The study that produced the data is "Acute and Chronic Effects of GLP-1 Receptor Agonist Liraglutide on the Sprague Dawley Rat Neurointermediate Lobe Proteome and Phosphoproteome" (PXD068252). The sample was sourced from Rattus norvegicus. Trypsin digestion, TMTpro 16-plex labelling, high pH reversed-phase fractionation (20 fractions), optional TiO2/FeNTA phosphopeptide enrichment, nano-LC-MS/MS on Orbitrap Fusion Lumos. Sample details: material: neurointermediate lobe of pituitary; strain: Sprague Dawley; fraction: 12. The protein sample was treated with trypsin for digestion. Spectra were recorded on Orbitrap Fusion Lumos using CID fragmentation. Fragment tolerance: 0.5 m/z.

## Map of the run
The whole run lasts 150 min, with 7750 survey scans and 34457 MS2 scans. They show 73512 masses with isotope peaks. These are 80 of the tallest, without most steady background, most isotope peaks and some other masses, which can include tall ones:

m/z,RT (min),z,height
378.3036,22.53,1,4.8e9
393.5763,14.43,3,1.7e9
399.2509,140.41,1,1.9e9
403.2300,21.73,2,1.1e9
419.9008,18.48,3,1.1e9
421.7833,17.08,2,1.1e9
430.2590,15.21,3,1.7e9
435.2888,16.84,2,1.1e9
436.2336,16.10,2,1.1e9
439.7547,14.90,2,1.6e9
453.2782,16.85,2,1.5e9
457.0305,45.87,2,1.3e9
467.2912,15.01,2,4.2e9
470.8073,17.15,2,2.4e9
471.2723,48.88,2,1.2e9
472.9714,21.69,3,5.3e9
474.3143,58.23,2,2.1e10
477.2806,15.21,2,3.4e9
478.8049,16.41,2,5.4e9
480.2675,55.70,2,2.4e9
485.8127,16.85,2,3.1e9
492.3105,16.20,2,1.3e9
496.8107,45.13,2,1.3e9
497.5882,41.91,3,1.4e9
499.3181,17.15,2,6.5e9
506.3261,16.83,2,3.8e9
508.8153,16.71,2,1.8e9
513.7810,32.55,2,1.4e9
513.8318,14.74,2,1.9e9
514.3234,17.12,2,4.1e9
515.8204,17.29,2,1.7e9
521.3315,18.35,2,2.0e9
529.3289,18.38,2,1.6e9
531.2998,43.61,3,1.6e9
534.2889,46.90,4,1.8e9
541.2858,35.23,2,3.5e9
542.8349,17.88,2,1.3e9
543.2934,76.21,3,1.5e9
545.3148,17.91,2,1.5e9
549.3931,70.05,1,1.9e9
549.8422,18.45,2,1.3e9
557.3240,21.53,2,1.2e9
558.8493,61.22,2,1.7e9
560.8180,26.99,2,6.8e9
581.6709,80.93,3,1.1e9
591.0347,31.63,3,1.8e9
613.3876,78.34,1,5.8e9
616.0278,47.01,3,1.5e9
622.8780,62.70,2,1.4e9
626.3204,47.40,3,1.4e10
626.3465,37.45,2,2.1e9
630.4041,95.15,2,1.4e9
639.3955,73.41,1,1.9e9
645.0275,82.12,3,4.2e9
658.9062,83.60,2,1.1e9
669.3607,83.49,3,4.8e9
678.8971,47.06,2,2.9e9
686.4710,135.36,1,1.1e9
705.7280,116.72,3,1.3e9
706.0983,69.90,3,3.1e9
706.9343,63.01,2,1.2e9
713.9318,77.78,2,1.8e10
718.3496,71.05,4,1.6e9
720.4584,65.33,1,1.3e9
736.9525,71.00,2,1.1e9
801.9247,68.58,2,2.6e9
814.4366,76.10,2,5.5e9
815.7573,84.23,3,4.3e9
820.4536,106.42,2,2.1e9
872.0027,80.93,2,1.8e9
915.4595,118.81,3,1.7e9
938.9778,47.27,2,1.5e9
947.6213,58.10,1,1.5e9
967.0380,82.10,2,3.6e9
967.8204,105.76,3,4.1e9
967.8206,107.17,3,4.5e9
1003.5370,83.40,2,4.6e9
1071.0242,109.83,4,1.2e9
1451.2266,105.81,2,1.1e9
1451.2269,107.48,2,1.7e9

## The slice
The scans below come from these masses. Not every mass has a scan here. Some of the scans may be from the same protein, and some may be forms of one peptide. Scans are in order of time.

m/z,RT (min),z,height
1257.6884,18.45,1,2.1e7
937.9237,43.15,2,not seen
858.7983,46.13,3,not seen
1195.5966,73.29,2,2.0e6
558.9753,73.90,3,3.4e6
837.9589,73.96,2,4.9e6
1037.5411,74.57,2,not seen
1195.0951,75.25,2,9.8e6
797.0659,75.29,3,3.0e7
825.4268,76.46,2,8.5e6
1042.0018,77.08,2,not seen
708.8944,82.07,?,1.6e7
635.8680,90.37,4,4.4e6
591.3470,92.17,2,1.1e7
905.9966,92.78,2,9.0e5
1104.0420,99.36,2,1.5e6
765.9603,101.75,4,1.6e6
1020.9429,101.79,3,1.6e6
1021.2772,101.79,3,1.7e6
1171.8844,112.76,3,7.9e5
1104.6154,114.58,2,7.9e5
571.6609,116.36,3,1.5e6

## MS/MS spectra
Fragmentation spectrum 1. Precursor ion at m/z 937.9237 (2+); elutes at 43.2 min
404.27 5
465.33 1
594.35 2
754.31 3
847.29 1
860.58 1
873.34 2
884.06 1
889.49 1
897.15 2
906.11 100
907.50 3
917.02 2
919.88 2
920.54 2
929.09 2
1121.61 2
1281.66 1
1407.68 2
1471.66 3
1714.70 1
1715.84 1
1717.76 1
Best candidate: (+304.21)-C(+57.02)EC(+57.02)PSGM(+15.99)TLDATGR
Confidence in the match: 90%
Source protein: Fibrillin-1 (Fbn1, A6HPX0)
Fragment matches: 404.27: y4 | 465.33: b1 | 594.35: b2 | 754.31: b3 | 1471.66: b10 | 929.09: prec-H2O 2+

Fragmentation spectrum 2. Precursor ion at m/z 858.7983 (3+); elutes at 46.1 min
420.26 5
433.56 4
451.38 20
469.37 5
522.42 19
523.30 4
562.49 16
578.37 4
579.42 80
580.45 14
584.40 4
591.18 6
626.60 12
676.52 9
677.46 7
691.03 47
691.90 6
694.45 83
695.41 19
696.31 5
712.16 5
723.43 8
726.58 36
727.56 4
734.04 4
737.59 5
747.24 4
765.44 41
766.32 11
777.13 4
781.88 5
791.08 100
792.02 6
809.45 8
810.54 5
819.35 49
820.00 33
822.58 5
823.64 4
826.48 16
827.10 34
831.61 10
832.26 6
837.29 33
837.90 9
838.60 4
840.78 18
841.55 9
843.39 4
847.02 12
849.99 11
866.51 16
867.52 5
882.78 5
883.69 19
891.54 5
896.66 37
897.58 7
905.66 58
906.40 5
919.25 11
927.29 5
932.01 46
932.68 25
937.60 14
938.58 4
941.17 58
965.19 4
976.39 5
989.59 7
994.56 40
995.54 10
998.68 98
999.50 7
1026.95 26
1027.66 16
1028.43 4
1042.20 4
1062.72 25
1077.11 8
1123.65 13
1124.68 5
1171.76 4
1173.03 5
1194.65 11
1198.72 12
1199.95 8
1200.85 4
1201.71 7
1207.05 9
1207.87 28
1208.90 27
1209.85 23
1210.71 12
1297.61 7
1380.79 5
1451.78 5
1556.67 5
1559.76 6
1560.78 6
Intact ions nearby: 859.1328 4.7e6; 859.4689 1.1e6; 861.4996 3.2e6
Best candidate: (+304.21)-K(+304.21)EAGEGAEAEGATADGAK(+304.21)
Confidence in the match: 99%
Source protein: Myristoylated alanine-rich C-kinase substrate (Marcks, P30009)
Fragment matches: 451.38: y1 | 522.42: y2 | 579.42: y3 | 694.45: y4 | 765.44: y5 | 866.51: y6 | 994.56: y8 | 1194.65: y10 | 737.59: b1 | 626.60: b7 2+ | 1380.79: b8 | 691.03: b8 2+ | 905.66: b13 2+ | 941.17: b14 2+ | 998.68: b15 2+ | 1026.95: b16 2+ | 1062.72: b17 2+ | 676.52: y4-H2O | 896.66: b13-H2O 2+ | 932.01: b14-H2O 2+ | 989.59: b15-H2O 2+ | 838.60: a2 | 562.49: y9 2+ or b5 2+ | 726.58: y13 2+ or b9 2+ | 791.08: y14 2+ or b10 2+ | 819.35: y15 2+ or b11 2+ | 937.60: y7 or b3 | 1123.65: y9 or b5 | 523.30: y2 isotope | 580.45: y3 isotope | 695.41: y4 isotope | 766.32: y5 isotope | 867.52: y6 isotope | 995.54: y8 isotope

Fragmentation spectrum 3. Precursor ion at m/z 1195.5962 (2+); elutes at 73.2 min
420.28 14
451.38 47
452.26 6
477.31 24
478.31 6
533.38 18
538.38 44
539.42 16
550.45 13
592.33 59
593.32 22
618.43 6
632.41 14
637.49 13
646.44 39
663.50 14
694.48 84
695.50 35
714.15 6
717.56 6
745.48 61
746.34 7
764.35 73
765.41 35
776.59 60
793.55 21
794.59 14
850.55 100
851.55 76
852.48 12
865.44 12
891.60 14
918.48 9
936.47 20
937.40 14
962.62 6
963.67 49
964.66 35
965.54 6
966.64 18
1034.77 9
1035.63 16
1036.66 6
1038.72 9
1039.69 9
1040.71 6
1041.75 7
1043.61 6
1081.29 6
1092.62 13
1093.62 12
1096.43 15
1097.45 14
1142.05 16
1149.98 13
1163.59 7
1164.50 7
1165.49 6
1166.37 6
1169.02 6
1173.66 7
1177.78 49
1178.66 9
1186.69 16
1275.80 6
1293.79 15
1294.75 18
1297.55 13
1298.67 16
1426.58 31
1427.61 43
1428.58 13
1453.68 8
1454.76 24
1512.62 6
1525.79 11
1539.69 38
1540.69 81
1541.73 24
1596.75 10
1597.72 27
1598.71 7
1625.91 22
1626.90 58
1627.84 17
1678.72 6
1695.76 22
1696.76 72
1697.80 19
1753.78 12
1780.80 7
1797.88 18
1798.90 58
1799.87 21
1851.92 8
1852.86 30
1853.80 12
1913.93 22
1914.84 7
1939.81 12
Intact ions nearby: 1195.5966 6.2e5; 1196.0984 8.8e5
Best candidate: (+304.21)-GDN(+0.98)GDTAC(+57.02)SNEIGVGVSK(+304.21) via the M+1 peak
Confidence in the match: 90%
Source protein: Fibrillin-1 (Fbn1, A6HPX0)
Fragment matches: 451.38: y1 | 538.38: y2 | 637.49: y3 | 694.48: y4 | 793.55: y5 | 850.55: y6 | 963.67: y7 | 1092.62: y8 | 1293.79: y10 | 1453.68: y11 | 1625.91: y13 | 1797.88: y15 | 477.31: b2 | 592.33: b3 | 764.35: b5 | 865.44: b6 | 936.47: b7 | 1096.43: b8 | 1297.55: b10 | 1426.58: b11 | 1539.69: b12 | 1596.75: b13 | 1695.76: b14 | 1851.92: b16 | 1275.80: y10-H2O | 1780.80: y15-NH3 | 632.41: b4-NH3 | 918.48: b7-H2O | 1678.72: b14-NH3 | 452.26: y1 isotope | 478.31: b2 isotope | 539.42: y2 isotope | 593.32: b3 isotope | 695.50: y4 isotope | 765.41: b5 isotope | 937.40: b7 isotope | 964.66: y7 isotope

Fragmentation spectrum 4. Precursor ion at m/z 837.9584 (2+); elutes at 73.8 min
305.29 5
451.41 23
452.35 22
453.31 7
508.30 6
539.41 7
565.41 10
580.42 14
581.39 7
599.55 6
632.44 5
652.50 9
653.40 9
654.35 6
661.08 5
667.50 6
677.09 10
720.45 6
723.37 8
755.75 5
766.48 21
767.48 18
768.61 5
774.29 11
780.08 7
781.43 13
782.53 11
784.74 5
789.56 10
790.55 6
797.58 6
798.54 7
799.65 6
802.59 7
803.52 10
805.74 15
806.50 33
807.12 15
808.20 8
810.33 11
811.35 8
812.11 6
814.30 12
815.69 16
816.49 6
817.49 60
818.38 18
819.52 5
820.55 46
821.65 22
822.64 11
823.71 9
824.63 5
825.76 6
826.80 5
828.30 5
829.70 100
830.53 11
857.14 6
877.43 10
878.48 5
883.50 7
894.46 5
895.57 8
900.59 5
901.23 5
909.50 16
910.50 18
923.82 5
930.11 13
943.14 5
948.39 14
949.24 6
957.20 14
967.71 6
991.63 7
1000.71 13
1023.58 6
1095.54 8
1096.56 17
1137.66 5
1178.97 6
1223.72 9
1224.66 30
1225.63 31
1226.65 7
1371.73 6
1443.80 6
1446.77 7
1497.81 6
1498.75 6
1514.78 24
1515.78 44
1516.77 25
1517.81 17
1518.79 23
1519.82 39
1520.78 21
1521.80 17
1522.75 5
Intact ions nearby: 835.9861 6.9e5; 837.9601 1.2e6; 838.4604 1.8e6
Best candidate: (+304.21)-FSNQQWEK(+304.21)
Confidence in the match: 99%
Source protein: Antigen-presenting glycoprotein CD1d (Cd1d, Q63493)
Fragment matches: 451.41: y1 | 580.42: y2 | 766.48: y3 | 894.46: y4 | 1223.72: y7 | 452.35: b1 | 539.41: b2 | 653.40: b3 | 781.43: b4 | 909.50: b5 | 1095.54: b6 | 1224.66: b7 | 453.31: b1 isotope | 581.39: y2 isotope

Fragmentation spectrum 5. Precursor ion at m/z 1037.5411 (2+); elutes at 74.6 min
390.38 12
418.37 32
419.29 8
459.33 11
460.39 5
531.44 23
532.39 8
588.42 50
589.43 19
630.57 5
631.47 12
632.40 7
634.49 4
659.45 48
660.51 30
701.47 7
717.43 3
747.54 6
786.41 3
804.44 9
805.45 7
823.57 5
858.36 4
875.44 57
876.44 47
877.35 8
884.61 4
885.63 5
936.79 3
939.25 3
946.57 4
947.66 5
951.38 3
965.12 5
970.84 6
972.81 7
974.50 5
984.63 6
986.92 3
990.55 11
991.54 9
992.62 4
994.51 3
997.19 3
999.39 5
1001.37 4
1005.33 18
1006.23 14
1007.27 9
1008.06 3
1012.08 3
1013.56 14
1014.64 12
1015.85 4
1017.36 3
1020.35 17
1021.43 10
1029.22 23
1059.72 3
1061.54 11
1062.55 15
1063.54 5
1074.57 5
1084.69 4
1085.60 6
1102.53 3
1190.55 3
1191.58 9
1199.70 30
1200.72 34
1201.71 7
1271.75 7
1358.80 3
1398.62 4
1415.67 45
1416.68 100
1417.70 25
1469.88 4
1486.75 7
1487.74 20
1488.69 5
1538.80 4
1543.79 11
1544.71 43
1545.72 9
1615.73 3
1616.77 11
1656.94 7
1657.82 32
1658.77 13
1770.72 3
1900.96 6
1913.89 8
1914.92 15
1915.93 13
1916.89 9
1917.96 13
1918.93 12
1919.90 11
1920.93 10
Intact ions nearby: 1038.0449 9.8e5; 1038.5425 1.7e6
Best candidate: (+304.21)-LLGAPQEADASEEGVQR
Confidence in the match: 99%
Source protein: Cystatin-C (Cst3, P14841)
Fragment matches: 459.33: y4 | 717.43: y6 | 804.44: y7 | 875.44: y8 | 990.55: y9 | 1061.54: y10 | 1190.55: y11 | 1415.67: y13 | 1543.79: y15 | 1656.94: y16 | 418.37: b1 | 531.44: b2 | 659.45: b4 | 884.61: b6 | 1013.56: b7 | 1084.69: b8 | 1199.70: b9 | 1615.73: b13 | 786.41: y7-H2O | 858.36: y8-NH3 | 1398.62: y13-NH3 | 390.38: a1 | 631.47: a4 | 588.42: b3 or y5 | 419.29: b1 isotope | 532.39: b2 isotope

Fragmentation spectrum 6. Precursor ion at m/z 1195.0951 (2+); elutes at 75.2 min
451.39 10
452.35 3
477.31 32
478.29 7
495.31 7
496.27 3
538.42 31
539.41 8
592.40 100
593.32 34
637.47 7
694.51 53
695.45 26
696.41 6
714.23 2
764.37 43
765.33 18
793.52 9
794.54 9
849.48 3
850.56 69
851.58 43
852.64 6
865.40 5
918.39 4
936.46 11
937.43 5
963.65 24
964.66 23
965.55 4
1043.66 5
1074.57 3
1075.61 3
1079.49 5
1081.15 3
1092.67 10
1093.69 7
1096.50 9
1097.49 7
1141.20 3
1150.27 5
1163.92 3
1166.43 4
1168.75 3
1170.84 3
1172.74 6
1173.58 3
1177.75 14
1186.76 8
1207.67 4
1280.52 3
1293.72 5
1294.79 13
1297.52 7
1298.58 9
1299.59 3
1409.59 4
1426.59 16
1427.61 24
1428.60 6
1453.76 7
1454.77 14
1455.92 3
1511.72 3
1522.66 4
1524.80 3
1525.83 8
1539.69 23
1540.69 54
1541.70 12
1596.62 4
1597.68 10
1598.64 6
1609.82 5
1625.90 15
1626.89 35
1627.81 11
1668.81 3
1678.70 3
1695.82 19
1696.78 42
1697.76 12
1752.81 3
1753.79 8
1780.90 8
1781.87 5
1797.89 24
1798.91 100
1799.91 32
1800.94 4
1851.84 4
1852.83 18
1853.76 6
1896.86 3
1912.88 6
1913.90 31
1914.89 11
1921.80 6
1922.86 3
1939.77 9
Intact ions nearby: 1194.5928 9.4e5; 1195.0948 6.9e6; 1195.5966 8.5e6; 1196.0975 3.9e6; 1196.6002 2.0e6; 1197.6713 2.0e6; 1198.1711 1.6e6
Best candidate: (+304.21)-GDN(+0.98)GDTAC(+57.02)SNEIGVGVSK(+304.21)
Confidence in the match: 98%
Source protein: Fibrillin-1 (Fbn1, A6HPX0)
Fragment matches: 451.39: y1 | 538.42: y2 | 637.47: y3 | 694.51: y4 | 793.52: y5 | 850.56: y6 | 963.65: y7 | 1092.67: y8 | 1293.72: y10 | 1453.76: y11 | 1524.80: y12 | 1625.90: y13 | 1797.89: y15 | 1912.88: y16 | 477.31: b2 | 592.40: b3 | 764.37: b5 | 865.40: b6 | 936.46: b7 | 1096.50: b8 | 1297.52: b10 | 1426.59: b11 | 1539.69: b12 | 1596.62: b13 | 1695.82: b14 | 1752.81: b15 | 1851.84: b16 | 1075.61: y8-NH3 | 1780.90: y15-NH3 | 918.39: b7-H2O | 1079.49: b8-NH3 | 1166.43: b9-NH3 | 1280.52: b10-NH3 | 1409.59: b11-NH3 | 1522.66: b12-NH3 | 1678.70: b14-NH3 | 1921.80: b17-NH3 | 1511.72: a12 | 452.35: y1 isotope | 478.29: b2 isotope | 539.41: y2 isotope | 593.32: b3 isotope | 695.45: y4 isotope | 765.33: b5 isotope | 851.58: y6 isotope | 937.43: b7 isotope | 1093.69: y8 isotope | 1097.49: b8 isotope | 1781.87: y15-NH3 isotope | 1922.86: b17-NH3 isotope

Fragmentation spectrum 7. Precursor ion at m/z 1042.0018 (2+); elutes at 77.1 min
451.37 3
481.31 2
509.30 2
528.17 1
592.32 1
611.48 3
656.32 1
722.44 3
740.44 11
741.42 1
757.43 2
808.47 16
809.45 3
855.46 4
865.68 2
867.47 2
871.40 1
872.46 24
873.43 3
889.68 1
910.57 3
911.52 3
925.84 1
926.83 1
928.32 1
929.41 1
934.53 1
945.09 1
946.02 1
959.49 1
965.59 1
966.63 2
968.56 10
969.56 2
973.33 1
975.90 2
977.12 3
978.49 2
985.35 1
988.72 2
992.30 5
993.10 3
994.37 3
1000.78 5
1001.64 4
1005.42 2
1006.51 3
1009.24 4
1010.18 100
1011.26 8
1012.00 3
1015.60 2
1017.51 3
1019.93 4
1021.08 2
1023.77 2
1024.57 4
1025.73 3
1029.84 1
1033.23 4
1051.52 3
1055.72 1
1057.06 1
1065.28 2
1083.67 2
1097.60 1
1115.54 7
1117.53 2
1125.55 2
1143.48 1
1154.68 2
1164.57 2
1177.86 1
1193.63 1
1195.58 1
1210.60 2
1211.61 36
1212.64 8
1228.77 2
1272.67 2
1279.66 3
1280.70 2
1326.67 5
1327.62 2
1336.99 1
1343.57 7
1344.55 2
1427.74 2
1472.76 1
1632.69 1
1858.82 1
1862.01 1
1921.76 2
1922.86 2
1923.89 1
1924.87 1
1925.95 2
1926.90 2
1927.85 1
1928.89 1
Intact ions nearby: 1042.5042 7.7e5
Best candidate: (+304.21)-GFM(+15.99)TN(+0.98)GADIDEC(+57.02)K(+304.21)
Confidence in the match: 98%
Source protein: Fibrillin-1 (Fbn1, A6HPX0)
Fragment matches: 451.37: y1 | 611.48: y2 | 740.44: y3 | 968.56: y5 | 1211.61: y8 | 1427.74: y10 | 509.30: b2 | 757.43: b4 | 872.46: b5 | 1115.54: b8 | 1228.77: b9 | 1343.57: b10 | 722.44: y3-H2O | 1210.60: b9-H2O | 1033.23: prec-H2O 2+ | 741.42: y3 isotope | 873.43: b5 isotope | 969.56: y5 isotope | 1212.64: y8 isotope | 1344.55: b10 isotope

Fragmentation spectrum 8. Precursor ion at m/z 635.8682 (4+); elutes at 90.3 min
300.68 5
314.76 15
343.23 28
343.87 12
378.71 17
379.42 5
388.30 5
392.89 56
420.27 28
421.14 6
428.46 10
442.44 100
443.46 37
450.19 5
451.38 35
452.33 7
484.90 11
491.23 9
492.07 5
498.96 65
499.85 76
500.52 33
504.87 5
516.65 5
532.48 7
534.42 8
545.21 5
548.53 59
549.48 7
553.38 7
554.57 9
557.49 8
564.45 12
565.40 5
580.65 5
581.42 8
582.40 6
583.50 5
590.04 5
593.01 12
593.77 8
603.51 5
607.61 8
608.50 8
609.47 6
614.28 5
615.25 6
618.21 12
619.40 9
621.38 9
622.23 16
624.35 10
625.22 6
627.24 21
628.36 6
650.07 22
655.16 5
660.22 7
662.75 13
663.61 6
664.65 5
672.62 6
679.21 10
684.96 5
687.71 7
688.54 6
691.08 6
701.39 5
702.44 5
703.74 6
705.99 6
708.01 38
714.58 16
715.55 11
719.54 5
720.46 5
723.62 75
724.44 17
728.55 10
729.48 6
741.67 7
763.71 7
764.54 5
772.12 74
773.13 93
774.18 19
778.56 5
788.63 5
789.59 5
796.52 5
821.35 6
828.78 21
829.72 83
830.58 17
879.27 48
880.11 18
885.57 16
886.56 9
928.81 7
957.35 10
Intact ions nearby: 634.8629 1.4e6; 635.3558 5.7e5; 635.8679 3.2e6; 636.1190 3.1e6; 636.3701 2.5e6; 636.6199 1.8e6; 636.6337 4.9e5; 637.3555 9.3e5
Best candidate: (+304.21)-DAHGVVIVFNADIPSHLK(+304.21)
Confidence in the match: 99%
Source protein: Intraflagellar transport protein 22 homolog (Ift22, Q5FVJ7)
Fragment matches: 451.38: y1 | 564.45: y2 | 788.63: y4 | 885.57: y5 | 499.85: y6 2+ | 557.49: y7 2+ | 593.01: y8 2+ | 650.07: y9 2+ | 723.62: y10 2+ | 773.13: y11 2+ | 829.72: y12 2+ | 879.27: y13 2+ | 957.35: y15 2+ | 708.01: y17 3+ | 420.27: b1 | 491.23: b2 | 314.76: b3 2+ | 343.23: b4 2+ | 392.89: b5 2+ | 442.44: b6 2+ | 498.96: b7 2+ | 548.53: b8 2+ | 622.23: b9 2+ | 679.21: b10 2+ | 772.12: b12 2+ | 828.78: b13 2+ | 714.58: b11 2+ or y10-H2O 2+ | 421.14: b1 isotope | 452.33: y1 isotope | 565.40: y2 isotope | 886.56: y5 isotope

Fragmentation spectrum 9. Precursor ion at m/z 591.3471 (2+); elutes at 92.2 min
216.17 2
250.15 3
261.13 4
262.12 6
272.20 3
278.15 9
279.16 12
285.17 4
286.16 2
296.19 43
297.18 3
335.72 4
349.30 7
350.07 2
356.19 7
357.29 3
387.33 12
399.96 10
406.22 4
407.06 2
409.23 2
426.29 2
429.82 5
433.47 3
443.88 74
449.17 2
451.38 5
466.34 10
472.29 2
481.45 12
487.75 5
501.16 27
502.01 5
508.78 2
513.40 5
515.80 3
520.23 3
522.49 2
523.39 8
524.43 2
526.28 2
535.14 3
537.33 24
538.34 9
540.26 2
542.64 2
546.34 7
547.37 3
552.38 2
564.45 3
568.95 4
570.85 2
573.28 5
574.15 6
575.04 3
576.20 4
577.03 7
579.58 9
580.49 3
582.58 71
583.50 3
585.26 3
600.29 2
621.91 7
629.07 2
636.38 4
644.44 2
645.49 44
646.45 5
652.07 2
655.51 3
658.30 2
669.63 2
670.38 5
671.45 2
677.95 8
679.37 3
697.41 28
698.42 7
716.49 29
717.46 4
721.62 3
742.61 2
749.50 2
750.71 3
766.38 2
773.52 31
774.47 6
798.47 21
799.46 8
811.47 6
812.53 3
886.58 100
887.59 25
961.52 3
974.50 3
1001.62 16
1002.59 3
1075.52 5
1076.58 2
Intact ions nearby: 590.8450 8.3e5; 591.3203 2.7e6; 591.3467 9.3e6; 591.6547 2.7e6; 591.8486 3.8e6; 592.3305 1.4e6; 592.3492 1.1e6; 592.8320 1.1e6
Best candidate: (+304.21)-QLVAGINY
Confidence in the match: 99%
Source protein: Cystatin-C (Cst3, P14841)
Fragment matches: 296.19: y2 | 409.23: y3 | 466.34: y4 | 537.33: y5 | 636.38: y6 | 749.50: y7 | 433.47: b1 | 546.34: b2 | 645.49: b3 | 716.49: b4 | 773.52: b5 | 886.58: b6 | 278.15: y2-H2O | 279.16: y2-NH3 | 582.58: prec-H2O 2+ | 538.34: y5 isotope | 547.37: b2 isotope | 646.45: b3 isotope | 717.46: b4 isotope | 774.47: b5 isotope | 887.59: b6 isotope

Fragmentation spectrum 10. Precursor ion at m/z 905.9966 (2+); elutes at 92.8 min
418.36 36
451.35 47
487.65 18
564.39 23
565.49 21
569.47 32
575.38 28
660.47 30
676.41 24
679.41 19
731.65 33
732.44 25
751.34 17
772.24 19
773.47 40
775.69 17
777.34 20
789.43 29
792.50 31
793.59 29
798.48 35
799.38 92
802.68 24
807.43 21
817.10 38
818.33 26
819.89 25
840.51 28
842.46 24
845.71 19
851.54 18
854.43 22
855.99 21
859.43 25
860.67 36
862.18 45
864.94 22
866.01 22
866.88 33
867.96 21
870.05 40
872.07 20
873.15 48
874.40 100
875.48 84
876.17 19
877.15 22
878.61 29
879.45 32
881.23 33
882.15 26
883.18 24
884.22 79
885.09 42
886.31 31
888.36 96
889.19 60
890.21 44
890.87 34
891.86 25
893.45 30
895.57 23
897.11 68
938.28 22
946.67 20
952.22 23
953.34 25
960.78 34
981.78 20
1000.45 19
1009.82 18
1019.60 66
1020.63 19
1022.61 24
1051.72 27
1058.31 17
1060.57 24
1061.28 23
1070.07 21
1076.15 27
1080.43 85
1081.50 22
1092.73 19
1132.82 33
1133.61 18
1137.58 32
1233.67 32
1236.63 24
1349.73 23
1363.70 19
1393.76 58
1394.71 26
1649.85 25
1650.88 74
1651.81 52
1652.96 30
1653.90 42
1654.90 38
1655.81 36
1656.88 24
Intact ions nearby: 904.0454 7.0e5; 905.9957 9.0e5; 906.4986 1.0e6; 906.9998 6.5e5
Best candidate: (+304.21)-LC(+57.02)TLC(+57.02)QGVLTSVR
Confidence in the match: 90%
Source protein: Rho guanine nucleotide exchange factor 40 (Arhgef40, A0A8I5ZUE2)
Fragment matches: 575.38: y5 | 731.65: y7 | 859.43: y8 | 1019.60: y9 | 1132.82: y10 | 1233.67: y11 | 1393.76: y12 | 418.36: b1 | 679.41: b3 | 792.50: b4 | 1080.43: b6 | 1137.58: b7 | 1236.63: b8 | 1349.73: b9 | 897.11: prec-H2O 2+ | 1020.63: y9 isotope | 1081.50: b6 isotope | 1394.71: y12 isotope

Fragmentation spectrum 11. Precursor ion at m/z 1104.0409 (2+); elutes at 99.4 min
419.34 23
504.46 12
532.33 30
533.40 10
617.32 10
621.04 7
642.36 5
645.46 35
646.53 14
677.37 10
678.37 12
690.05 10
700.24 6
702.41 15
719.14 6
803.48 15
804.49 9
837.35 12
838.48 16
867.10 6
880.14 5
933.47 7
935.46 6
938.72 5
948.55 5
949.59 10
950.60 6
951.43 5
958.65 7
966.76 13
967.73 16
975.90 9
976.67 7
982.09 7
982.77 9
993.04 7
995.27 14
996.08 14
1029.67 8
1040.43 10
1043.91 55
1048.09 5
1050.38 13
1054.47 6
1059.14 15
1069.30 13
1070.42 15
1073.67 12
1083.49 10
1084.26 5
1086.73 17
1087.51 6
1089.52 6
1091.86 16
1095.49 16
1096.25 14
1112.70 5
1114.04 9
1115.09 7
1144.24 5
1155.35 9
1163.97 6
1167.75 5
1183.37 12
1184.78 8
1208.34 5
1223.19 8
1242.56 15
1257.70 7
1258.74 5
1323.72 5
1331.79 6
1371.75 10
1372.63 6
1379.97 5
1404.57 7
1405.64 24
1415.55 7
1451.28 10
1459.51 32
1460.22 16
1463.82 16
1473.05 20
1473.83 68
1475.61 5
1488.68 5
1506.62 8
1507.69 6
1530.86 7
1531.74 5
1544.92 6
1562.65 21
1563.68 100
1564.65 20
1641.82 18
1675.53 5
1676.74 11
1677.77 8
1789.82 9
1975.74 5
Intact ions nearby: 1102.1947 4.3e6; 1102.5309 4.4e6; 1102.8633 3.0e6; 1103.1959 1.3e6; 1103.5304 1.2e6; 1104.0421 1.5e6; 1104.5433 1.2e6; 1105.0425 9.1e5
Best candidate: (+304.21)-NLIGTYMC(+57.02)IC(+57.02)GPGYQR
Confidence in the match: 99%
Source protein: Fibrillin-1 (Fbn1, A6HPX0)
Fragment matches: 677.37: y6 | 837.35: y7 | 1404.57: y11 | 1562.65: y13 | 838.48: y14 2+ | 419.34: b1 | 532.33: b2 | 645.46: b3 | 702.41: b4 | 803.48: b5 | 1257.70: b8 | 1530.86: b10 | 933.47: y8-NH3 | 1488.68: y12-NH3 | 948.55: b6-H2O | 949.59: b6-NH3 | 504.46: a2 | 617.32: a3 | 533.40: b2 isotope | 646.53: b3 isotope | 804.49: b5 isotope | 950.60: b6-NH3 isotope | 1258.74: b8 isotope | 1531.74: b10 isotope

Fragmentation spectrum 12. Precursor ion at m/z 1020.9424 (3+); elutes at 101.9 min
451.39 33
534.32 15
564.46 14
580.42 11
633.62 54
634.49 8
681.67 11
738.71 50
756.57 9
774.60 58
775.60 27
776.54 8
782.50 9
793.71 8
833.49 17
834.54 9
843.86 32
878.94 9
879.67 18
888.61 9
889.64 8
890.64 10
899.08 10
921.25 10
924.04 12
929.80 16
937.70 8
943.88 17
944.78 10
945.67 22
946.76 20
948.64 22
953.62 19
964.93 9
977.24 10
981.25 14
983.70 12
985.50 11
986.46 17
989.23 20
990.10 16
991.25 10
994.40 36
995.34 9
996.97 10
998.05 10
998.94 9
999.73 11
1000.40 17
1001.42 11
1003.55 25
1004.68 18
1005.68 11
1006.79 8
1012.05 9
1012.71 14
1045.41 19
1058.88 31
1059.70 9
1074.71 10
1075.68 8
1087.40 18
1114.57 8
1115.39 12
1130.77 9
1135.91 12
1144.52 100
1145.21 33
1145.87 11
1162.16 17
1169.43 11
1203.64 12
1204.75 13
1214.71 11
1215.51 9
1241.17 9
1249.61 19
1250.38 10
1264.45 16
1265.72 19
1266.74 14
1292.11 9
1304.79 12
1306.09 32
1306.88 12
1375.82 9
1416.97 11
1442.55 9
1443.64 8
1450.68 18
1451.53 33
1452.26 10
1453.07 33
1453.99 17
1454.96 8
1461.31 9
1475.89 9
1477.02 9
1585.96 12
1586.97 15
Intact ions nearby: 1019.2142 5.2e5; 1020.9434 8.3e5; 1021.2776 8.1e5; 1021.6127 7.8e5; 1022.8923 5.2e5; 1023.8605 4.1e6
Best candidate: (+304.21)-NDVSLK(+304.21)PLPLATEEGNPLLK(+304.21)
Confidence in the match: 99%
Source protein: Neutral amino acid transporter B(0) (Slc1a5, D3ZJ25)
Fragment matches: 451.39: y1 | 564.46: y2 | 774.60: y4 | 888.61: y5 | 945.67: y6 | 1074.71: y7 | 1203.64: y8 | 1304.79: y9 | 1375.82: y10 | 1585.96: y12 | 793.71: y12 2+ | 1214.71: y17 2+ | 1264.45: y18 2+ | 534.32: b2 | 833.49: b5 | 1265.72: b6 | 633.62: b6 2+ | 1475.89: b8 | 738.71: b8 2+ | 843.86: b10 2+ | 929.80: b12 2+ | 994.40: b13 2+ | 1058.88: b14 2+ | 1087.40: b15 2+ | 1144.52: b16 2+ | 1306.09: b19 2+ | 756.57: y4-H2O | 775.60: y4 isotope | 834.54: b5 isotope | 1075.68: y7 isotope | 1266.74: b6 isotope | 1477.02: b8 isotope

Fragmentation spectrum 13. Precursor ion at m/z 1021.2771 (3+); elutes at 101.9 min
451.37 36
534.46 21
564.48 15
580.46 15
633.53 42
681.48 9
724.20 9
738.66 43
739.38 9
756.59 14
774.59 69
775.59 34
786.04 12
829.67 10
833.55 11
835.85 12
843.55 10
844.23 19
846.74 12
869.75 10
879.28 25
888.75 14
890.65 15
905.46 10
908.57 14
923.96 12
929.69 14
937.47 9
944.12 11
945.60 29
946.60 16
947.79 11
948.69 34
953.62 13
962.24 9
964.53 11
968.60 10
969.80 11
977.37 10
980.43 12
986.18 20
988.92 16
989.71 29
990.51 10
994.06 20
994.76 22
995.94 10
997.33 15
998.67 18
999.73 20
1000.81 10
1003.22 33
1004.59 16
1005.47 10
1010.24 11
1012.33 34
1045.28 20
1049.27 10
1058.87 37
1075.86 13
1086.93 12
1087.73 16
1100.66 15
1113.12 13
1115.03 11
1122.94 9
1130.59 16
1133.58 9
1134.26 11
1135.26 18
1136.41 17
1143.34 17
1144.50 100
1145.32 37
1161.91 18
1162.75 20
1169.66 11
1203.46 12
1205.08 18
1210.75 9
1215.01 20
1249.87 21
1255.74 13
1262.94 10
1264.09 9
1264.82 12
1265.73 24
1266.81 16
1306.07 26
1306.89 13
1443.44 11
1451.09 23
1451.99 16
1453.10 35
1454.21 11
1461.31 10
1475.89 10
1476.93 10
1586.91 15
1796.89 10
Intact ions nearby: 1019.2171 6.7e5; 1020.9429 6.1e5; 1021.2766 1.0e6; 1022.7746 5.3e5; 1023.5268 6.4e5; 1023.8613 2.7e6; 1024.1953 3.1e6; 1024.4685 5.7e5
Best candidate: (+304.21)-NDVSLK(+304.21)PLPLATEEGNPLLK(+304.21) via the M+1 peak
Confidence in the match: 60%
Runners-up: (+304.21)-NDVSLK(+304.21)PLPLATEEGN(+0.98)PLLK(+304.21), probability 35%
A deamidated peptide is hard to tell from a heavier isotope of the unmodified one.
Source protein: Neutral amino acid transporter B(0) (Slc1a5, D3ZJ25)
Fragment matches (top candidate): 451.37: y1 | 564.48: y2 | 774.59: y4 | 888.75: y5 | 945.60: y6 | 1115.03: y15 2+ | 1215.01: y17 2+ | 534.46: b2 | 833.55: b5 | 1265.73: b6 | 1475.89: b8 | 738.66: b8 2+ | 879.28: b11 2+ | 929.69: b12 2+ | 994.06: b13 2+ | 1058.87: b14 2+ | 1144.50: b16 2+ | 1306.07: b19 2+ | 756.59: y4-H2O | 633.53: b3 or b6 2+ | 843.55: b10 2+ or y18 3+ | 775.59: y4 isotope | 946.60: y6 isotope | 1266.81: b6 isotope | 1476.93: b8 isotope

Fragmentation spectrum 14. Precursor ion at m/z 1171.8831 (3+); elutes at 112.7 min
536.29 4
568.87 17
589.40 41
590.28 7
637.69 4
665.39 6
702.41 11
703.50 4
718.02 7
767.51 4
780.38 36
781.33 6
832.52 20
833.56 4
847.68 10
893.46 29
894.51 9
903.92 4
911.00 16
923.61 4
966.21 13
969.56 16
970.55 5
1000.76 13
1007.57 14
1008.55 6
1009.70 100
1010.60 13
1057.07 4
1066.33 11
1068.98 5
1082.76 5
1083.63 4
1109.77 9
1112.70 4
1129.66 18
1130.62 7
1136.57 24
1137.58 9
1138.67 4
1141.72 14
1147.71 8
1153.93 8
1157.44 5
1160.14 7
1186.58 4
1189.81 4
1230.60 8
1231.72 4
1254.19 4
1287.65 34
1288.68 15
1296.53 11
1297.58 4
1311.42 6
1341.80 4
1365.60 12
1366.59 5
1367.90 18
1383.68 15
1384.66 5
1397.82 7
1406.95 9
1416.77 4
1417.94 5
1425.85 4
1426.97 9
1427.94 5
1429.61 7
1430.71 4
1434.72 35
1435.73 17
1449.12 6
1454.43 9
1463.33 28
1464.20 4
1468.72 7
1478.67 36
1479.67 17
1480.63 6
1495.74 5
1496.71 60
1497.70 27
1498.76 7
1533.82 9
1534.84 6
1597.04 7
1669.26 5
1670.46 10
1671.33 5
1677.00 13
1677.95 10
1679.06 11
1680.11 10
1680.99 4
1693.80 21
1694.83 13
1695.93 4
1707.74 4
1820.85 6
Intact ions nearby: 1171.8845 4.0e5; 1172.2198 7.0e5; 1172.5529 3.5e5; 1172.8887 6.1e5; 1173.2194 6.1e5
Best candidate: unidentified

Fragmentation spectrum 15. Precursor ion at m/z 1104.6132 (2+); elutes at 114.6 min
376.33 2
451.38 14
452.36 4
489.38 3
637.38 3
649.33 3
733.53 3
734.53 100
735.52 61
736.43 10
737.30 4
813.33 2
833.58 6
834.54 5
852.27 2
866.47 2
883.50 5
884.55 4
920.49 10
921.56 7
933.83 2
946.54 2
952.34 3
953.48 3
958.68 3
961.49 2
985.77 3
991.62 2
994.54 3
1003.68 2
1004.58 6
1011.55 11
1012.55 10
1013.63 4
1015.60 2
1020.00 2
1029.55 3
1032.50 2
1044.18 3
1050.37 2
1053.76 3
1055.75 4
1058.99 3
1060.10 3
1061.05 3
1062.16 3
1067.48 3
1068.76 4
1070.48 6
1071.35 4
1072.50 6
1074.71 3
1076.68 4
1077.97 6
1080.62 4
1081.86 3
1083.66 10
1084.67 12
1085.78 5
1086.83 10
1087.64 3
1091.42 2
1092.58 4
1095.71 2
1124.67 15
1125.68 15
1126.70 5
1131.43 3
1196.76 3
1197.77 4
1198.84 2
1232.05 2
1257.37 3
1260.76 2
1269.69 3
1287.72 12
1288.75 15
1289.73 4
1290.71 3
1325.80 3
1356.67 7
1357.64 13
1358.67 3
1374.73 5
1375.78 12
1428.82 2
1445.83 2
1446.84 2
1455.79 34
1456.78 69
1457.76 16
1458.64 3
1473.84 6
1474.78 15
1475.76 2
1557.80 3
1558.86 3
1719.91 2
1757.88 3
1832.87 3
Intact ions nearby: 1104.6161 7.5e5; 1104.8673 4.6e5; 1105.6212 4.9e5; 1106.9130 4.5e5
Best candidate: (+304.21)-ALC(+57.02)SFQIYSVPWK(+304.21) via the M+1 peak
Confidence in the match: 85%
Runners-up: (+304.21)-ALC(+57.02)SFQ(+0.98)IYSVPWK(+304.21), probability 10%
A deamidated peptide is hard to tell from a heavier isotope of the unmodified one.
Source protein: Cystatin-C (Cst3, P14841)
Fragment matches (top candidate): 451.38: y1 | 637.38: y2 | 734.53: y3 | 833.58: y4 | 920.49: y5 | 1083.66: y6 | 1196.76: y7 | 1558.86: y10 | 376.33: b1 | 489.38: b2 | 649.33: b3 | 736.43: b4 | 883.50: b5 | 1011.55: b6 | 1124.67: b7 | 1287.72: b8 | 1374.73: b9 | 1473.84: b10 | 994.54: b6-NH3 | 1269.69: b8-H2O | 1356.67: b9-H2O | 1357.64: b9-NH3 | 1455.79: b10-H2O | 1456.78: b10-NH3 | 1445.83: a10 | 452.36: y1 isotope | 735.52: y3 isotope | 737.30: b4 isotope | 921.56: y5 isotope | 1358.67: b9-NH3 isotope | 1457.76: b10-NH3 isotope

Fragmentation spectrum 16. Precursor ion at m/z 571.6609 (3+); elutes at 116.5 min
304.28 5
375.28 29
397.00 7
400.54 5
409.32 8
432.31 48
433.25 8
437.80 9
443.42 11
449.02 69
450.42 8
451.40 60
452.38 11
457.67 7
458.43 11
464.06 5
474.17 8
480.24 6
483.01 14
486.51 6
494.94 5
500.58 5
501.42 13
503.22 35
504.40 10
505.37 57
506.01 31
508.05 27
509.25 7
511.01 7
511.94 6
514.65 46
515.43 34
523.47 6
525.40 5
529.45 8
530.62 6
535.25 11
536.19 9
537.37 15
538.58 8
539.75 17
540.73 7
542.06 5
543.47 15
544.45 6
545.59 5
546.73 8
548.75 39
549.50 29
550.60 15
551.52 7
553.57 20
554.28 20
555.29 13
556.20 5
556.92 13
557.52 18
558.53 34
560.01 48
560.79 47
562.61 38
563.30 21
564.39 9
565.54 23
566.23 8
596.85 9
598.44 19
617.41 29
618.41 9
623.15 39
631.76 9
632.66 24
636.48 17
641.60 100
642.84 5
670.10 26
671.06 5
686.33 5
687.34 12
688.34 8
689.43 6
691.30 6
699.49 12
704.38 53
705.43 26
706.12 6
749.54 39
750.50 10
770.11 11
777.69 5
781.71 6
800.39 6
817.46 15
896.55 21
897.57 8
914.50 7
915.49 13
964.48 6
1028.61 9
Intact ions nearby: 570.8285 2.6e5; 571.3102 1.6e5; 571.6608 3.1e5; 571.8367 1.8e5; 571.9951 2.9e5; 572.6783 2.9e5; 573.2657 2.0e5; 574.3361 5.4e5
Best candidate: (+304.21)-AIFIFLSNAGAER
Confidence in the match: 99%
Source protein: Torsin-1A (Tor1a, Q68G38)
Fragment matches: 304.28: y2 | 375.28: y3 | 432.31: y4 | 503.22: y5 | 617.41: y6 | 704.38: y7 | 817.46: y8 | 409.32: y8 2+ | 964.48: y9 | 483.01: y9 2+ | 636.48: b3 | 749.54: b4 | 896.55: b5 | 505.37: b6 2+ | 548.75: b7 2+ | 641.60: b9 2+ | 670.10: b10 2+ | 770.11: b12 2+ | 686.33: y7-H2O | 433.25: y4 isotope | 504.40: y5 isotope | 750.50: b4 isotope | 897.57: b5 isotope

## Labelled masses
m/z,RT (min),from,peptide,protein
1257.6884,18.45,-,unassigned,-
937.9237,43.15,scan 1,(+304.21)-C(+57.02)EC(+57.02)PSGM(+15.99)TLDATGR,Fbn1
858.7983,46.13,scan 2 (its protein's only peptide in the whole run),(+304.21)-K(+304.21)EAGEGAEAEGATADGAK(+304.21),Marcks (rests on one peptide)
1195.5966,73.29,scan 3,(+304.21)-GDN(+0.98)GDTAC(+57.02)SNEIGVGVSK(+304.21) via the M+1 peak,Fbn1
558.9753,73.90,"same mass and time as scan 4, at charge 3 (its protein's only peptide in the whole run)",(+304.21)-FSNQQWEK(+304.21),Cd1d (rests on one peptide)
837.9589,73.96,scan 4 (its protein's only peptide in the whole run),(+304.21)-FSNQQWEK(+304.21),Cd1d (rests on one peptide)
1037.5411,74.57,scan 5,(+304.21)-LLGAPQEADASEEGVQR,Cst3
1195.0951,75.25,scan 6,(+304.21)-GDN(+0.98)GDTAC(+57.02)SNEIGVGVSK(+304.21),Fbn1
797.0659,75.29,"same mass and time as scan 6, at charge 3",(+304.21)-GDN(+0.98)GDTAC(+57.02)SNEIGVGVSK(+304.21),Fbn1
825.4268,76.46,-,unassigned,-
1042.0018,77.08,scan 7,(+304.21)-GFM(+15.99)TN(+0.98)GADIDEC(+57.02)K(+304.21),Fbn1
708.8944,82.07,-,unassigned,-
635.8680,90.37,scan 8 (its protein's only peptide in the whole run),(+304.21)-DAHGVVIVFNADIPSHLK(+304.21),Ift22 (rests on one peptide)
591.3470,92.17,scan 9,(+304.21)-QLVAGINY,Cst3
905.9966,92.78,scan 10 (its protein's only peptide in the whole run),(+304.21)-LC(+57.02)TLC(+57.02)QGVLTSVR,Arhgef40 (rests on one peptide)
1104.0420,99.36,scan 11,(+304.21)-NLIGTYMC(+57.02)IC(+57.02)GPGYQR,Fbn1
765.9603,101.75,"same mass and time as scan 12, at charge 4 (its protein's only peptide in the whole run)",(+304.21)-NDVSLK(+304.21)PLPLATEEGNPLLK(+304.21),Slc1a5 (rests on one peptide)
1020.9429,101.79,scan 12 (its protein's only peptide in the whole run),(+304.21)-NDVSLK(+304.21)PLPLATEEGNPLLK(+304.21),Slc1a5 (rests on one peptide)
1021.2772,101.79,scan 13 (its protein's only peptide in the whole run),(+304.21)-NDVSLK(+304.21)PLPLATEEGNPLLK(+304.21) via the M+1 peak (uncertain),Slc1a5 (rests on one peptide)
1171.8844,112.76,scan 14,unassigned,-
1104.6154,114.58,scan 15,(+304.21)-ALC(+57.02)SFQIYSVPWK(+304.21) via the M+1 peak,Cst3
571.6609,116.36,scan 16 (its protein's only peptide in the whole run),(+304.21)-AIFIFLSNAGAER,Tor1a (rests on one peptide)

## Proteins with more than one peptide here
- Scans 1, 3, 6, 7 and 11: 4 peptides of Fibrillin-1 (Fbn1, A6HPX0). These scans cover residues 936-949, 1543-1560, 2268-2283 and 2396-2408 of its 2872 residues.
- Scans 5, 9 and 15: 3 peptides of Cystatin-C (Cst3, P14841). These scans cover residues 29-45, 75-82 and 115-127 of its 140 residues.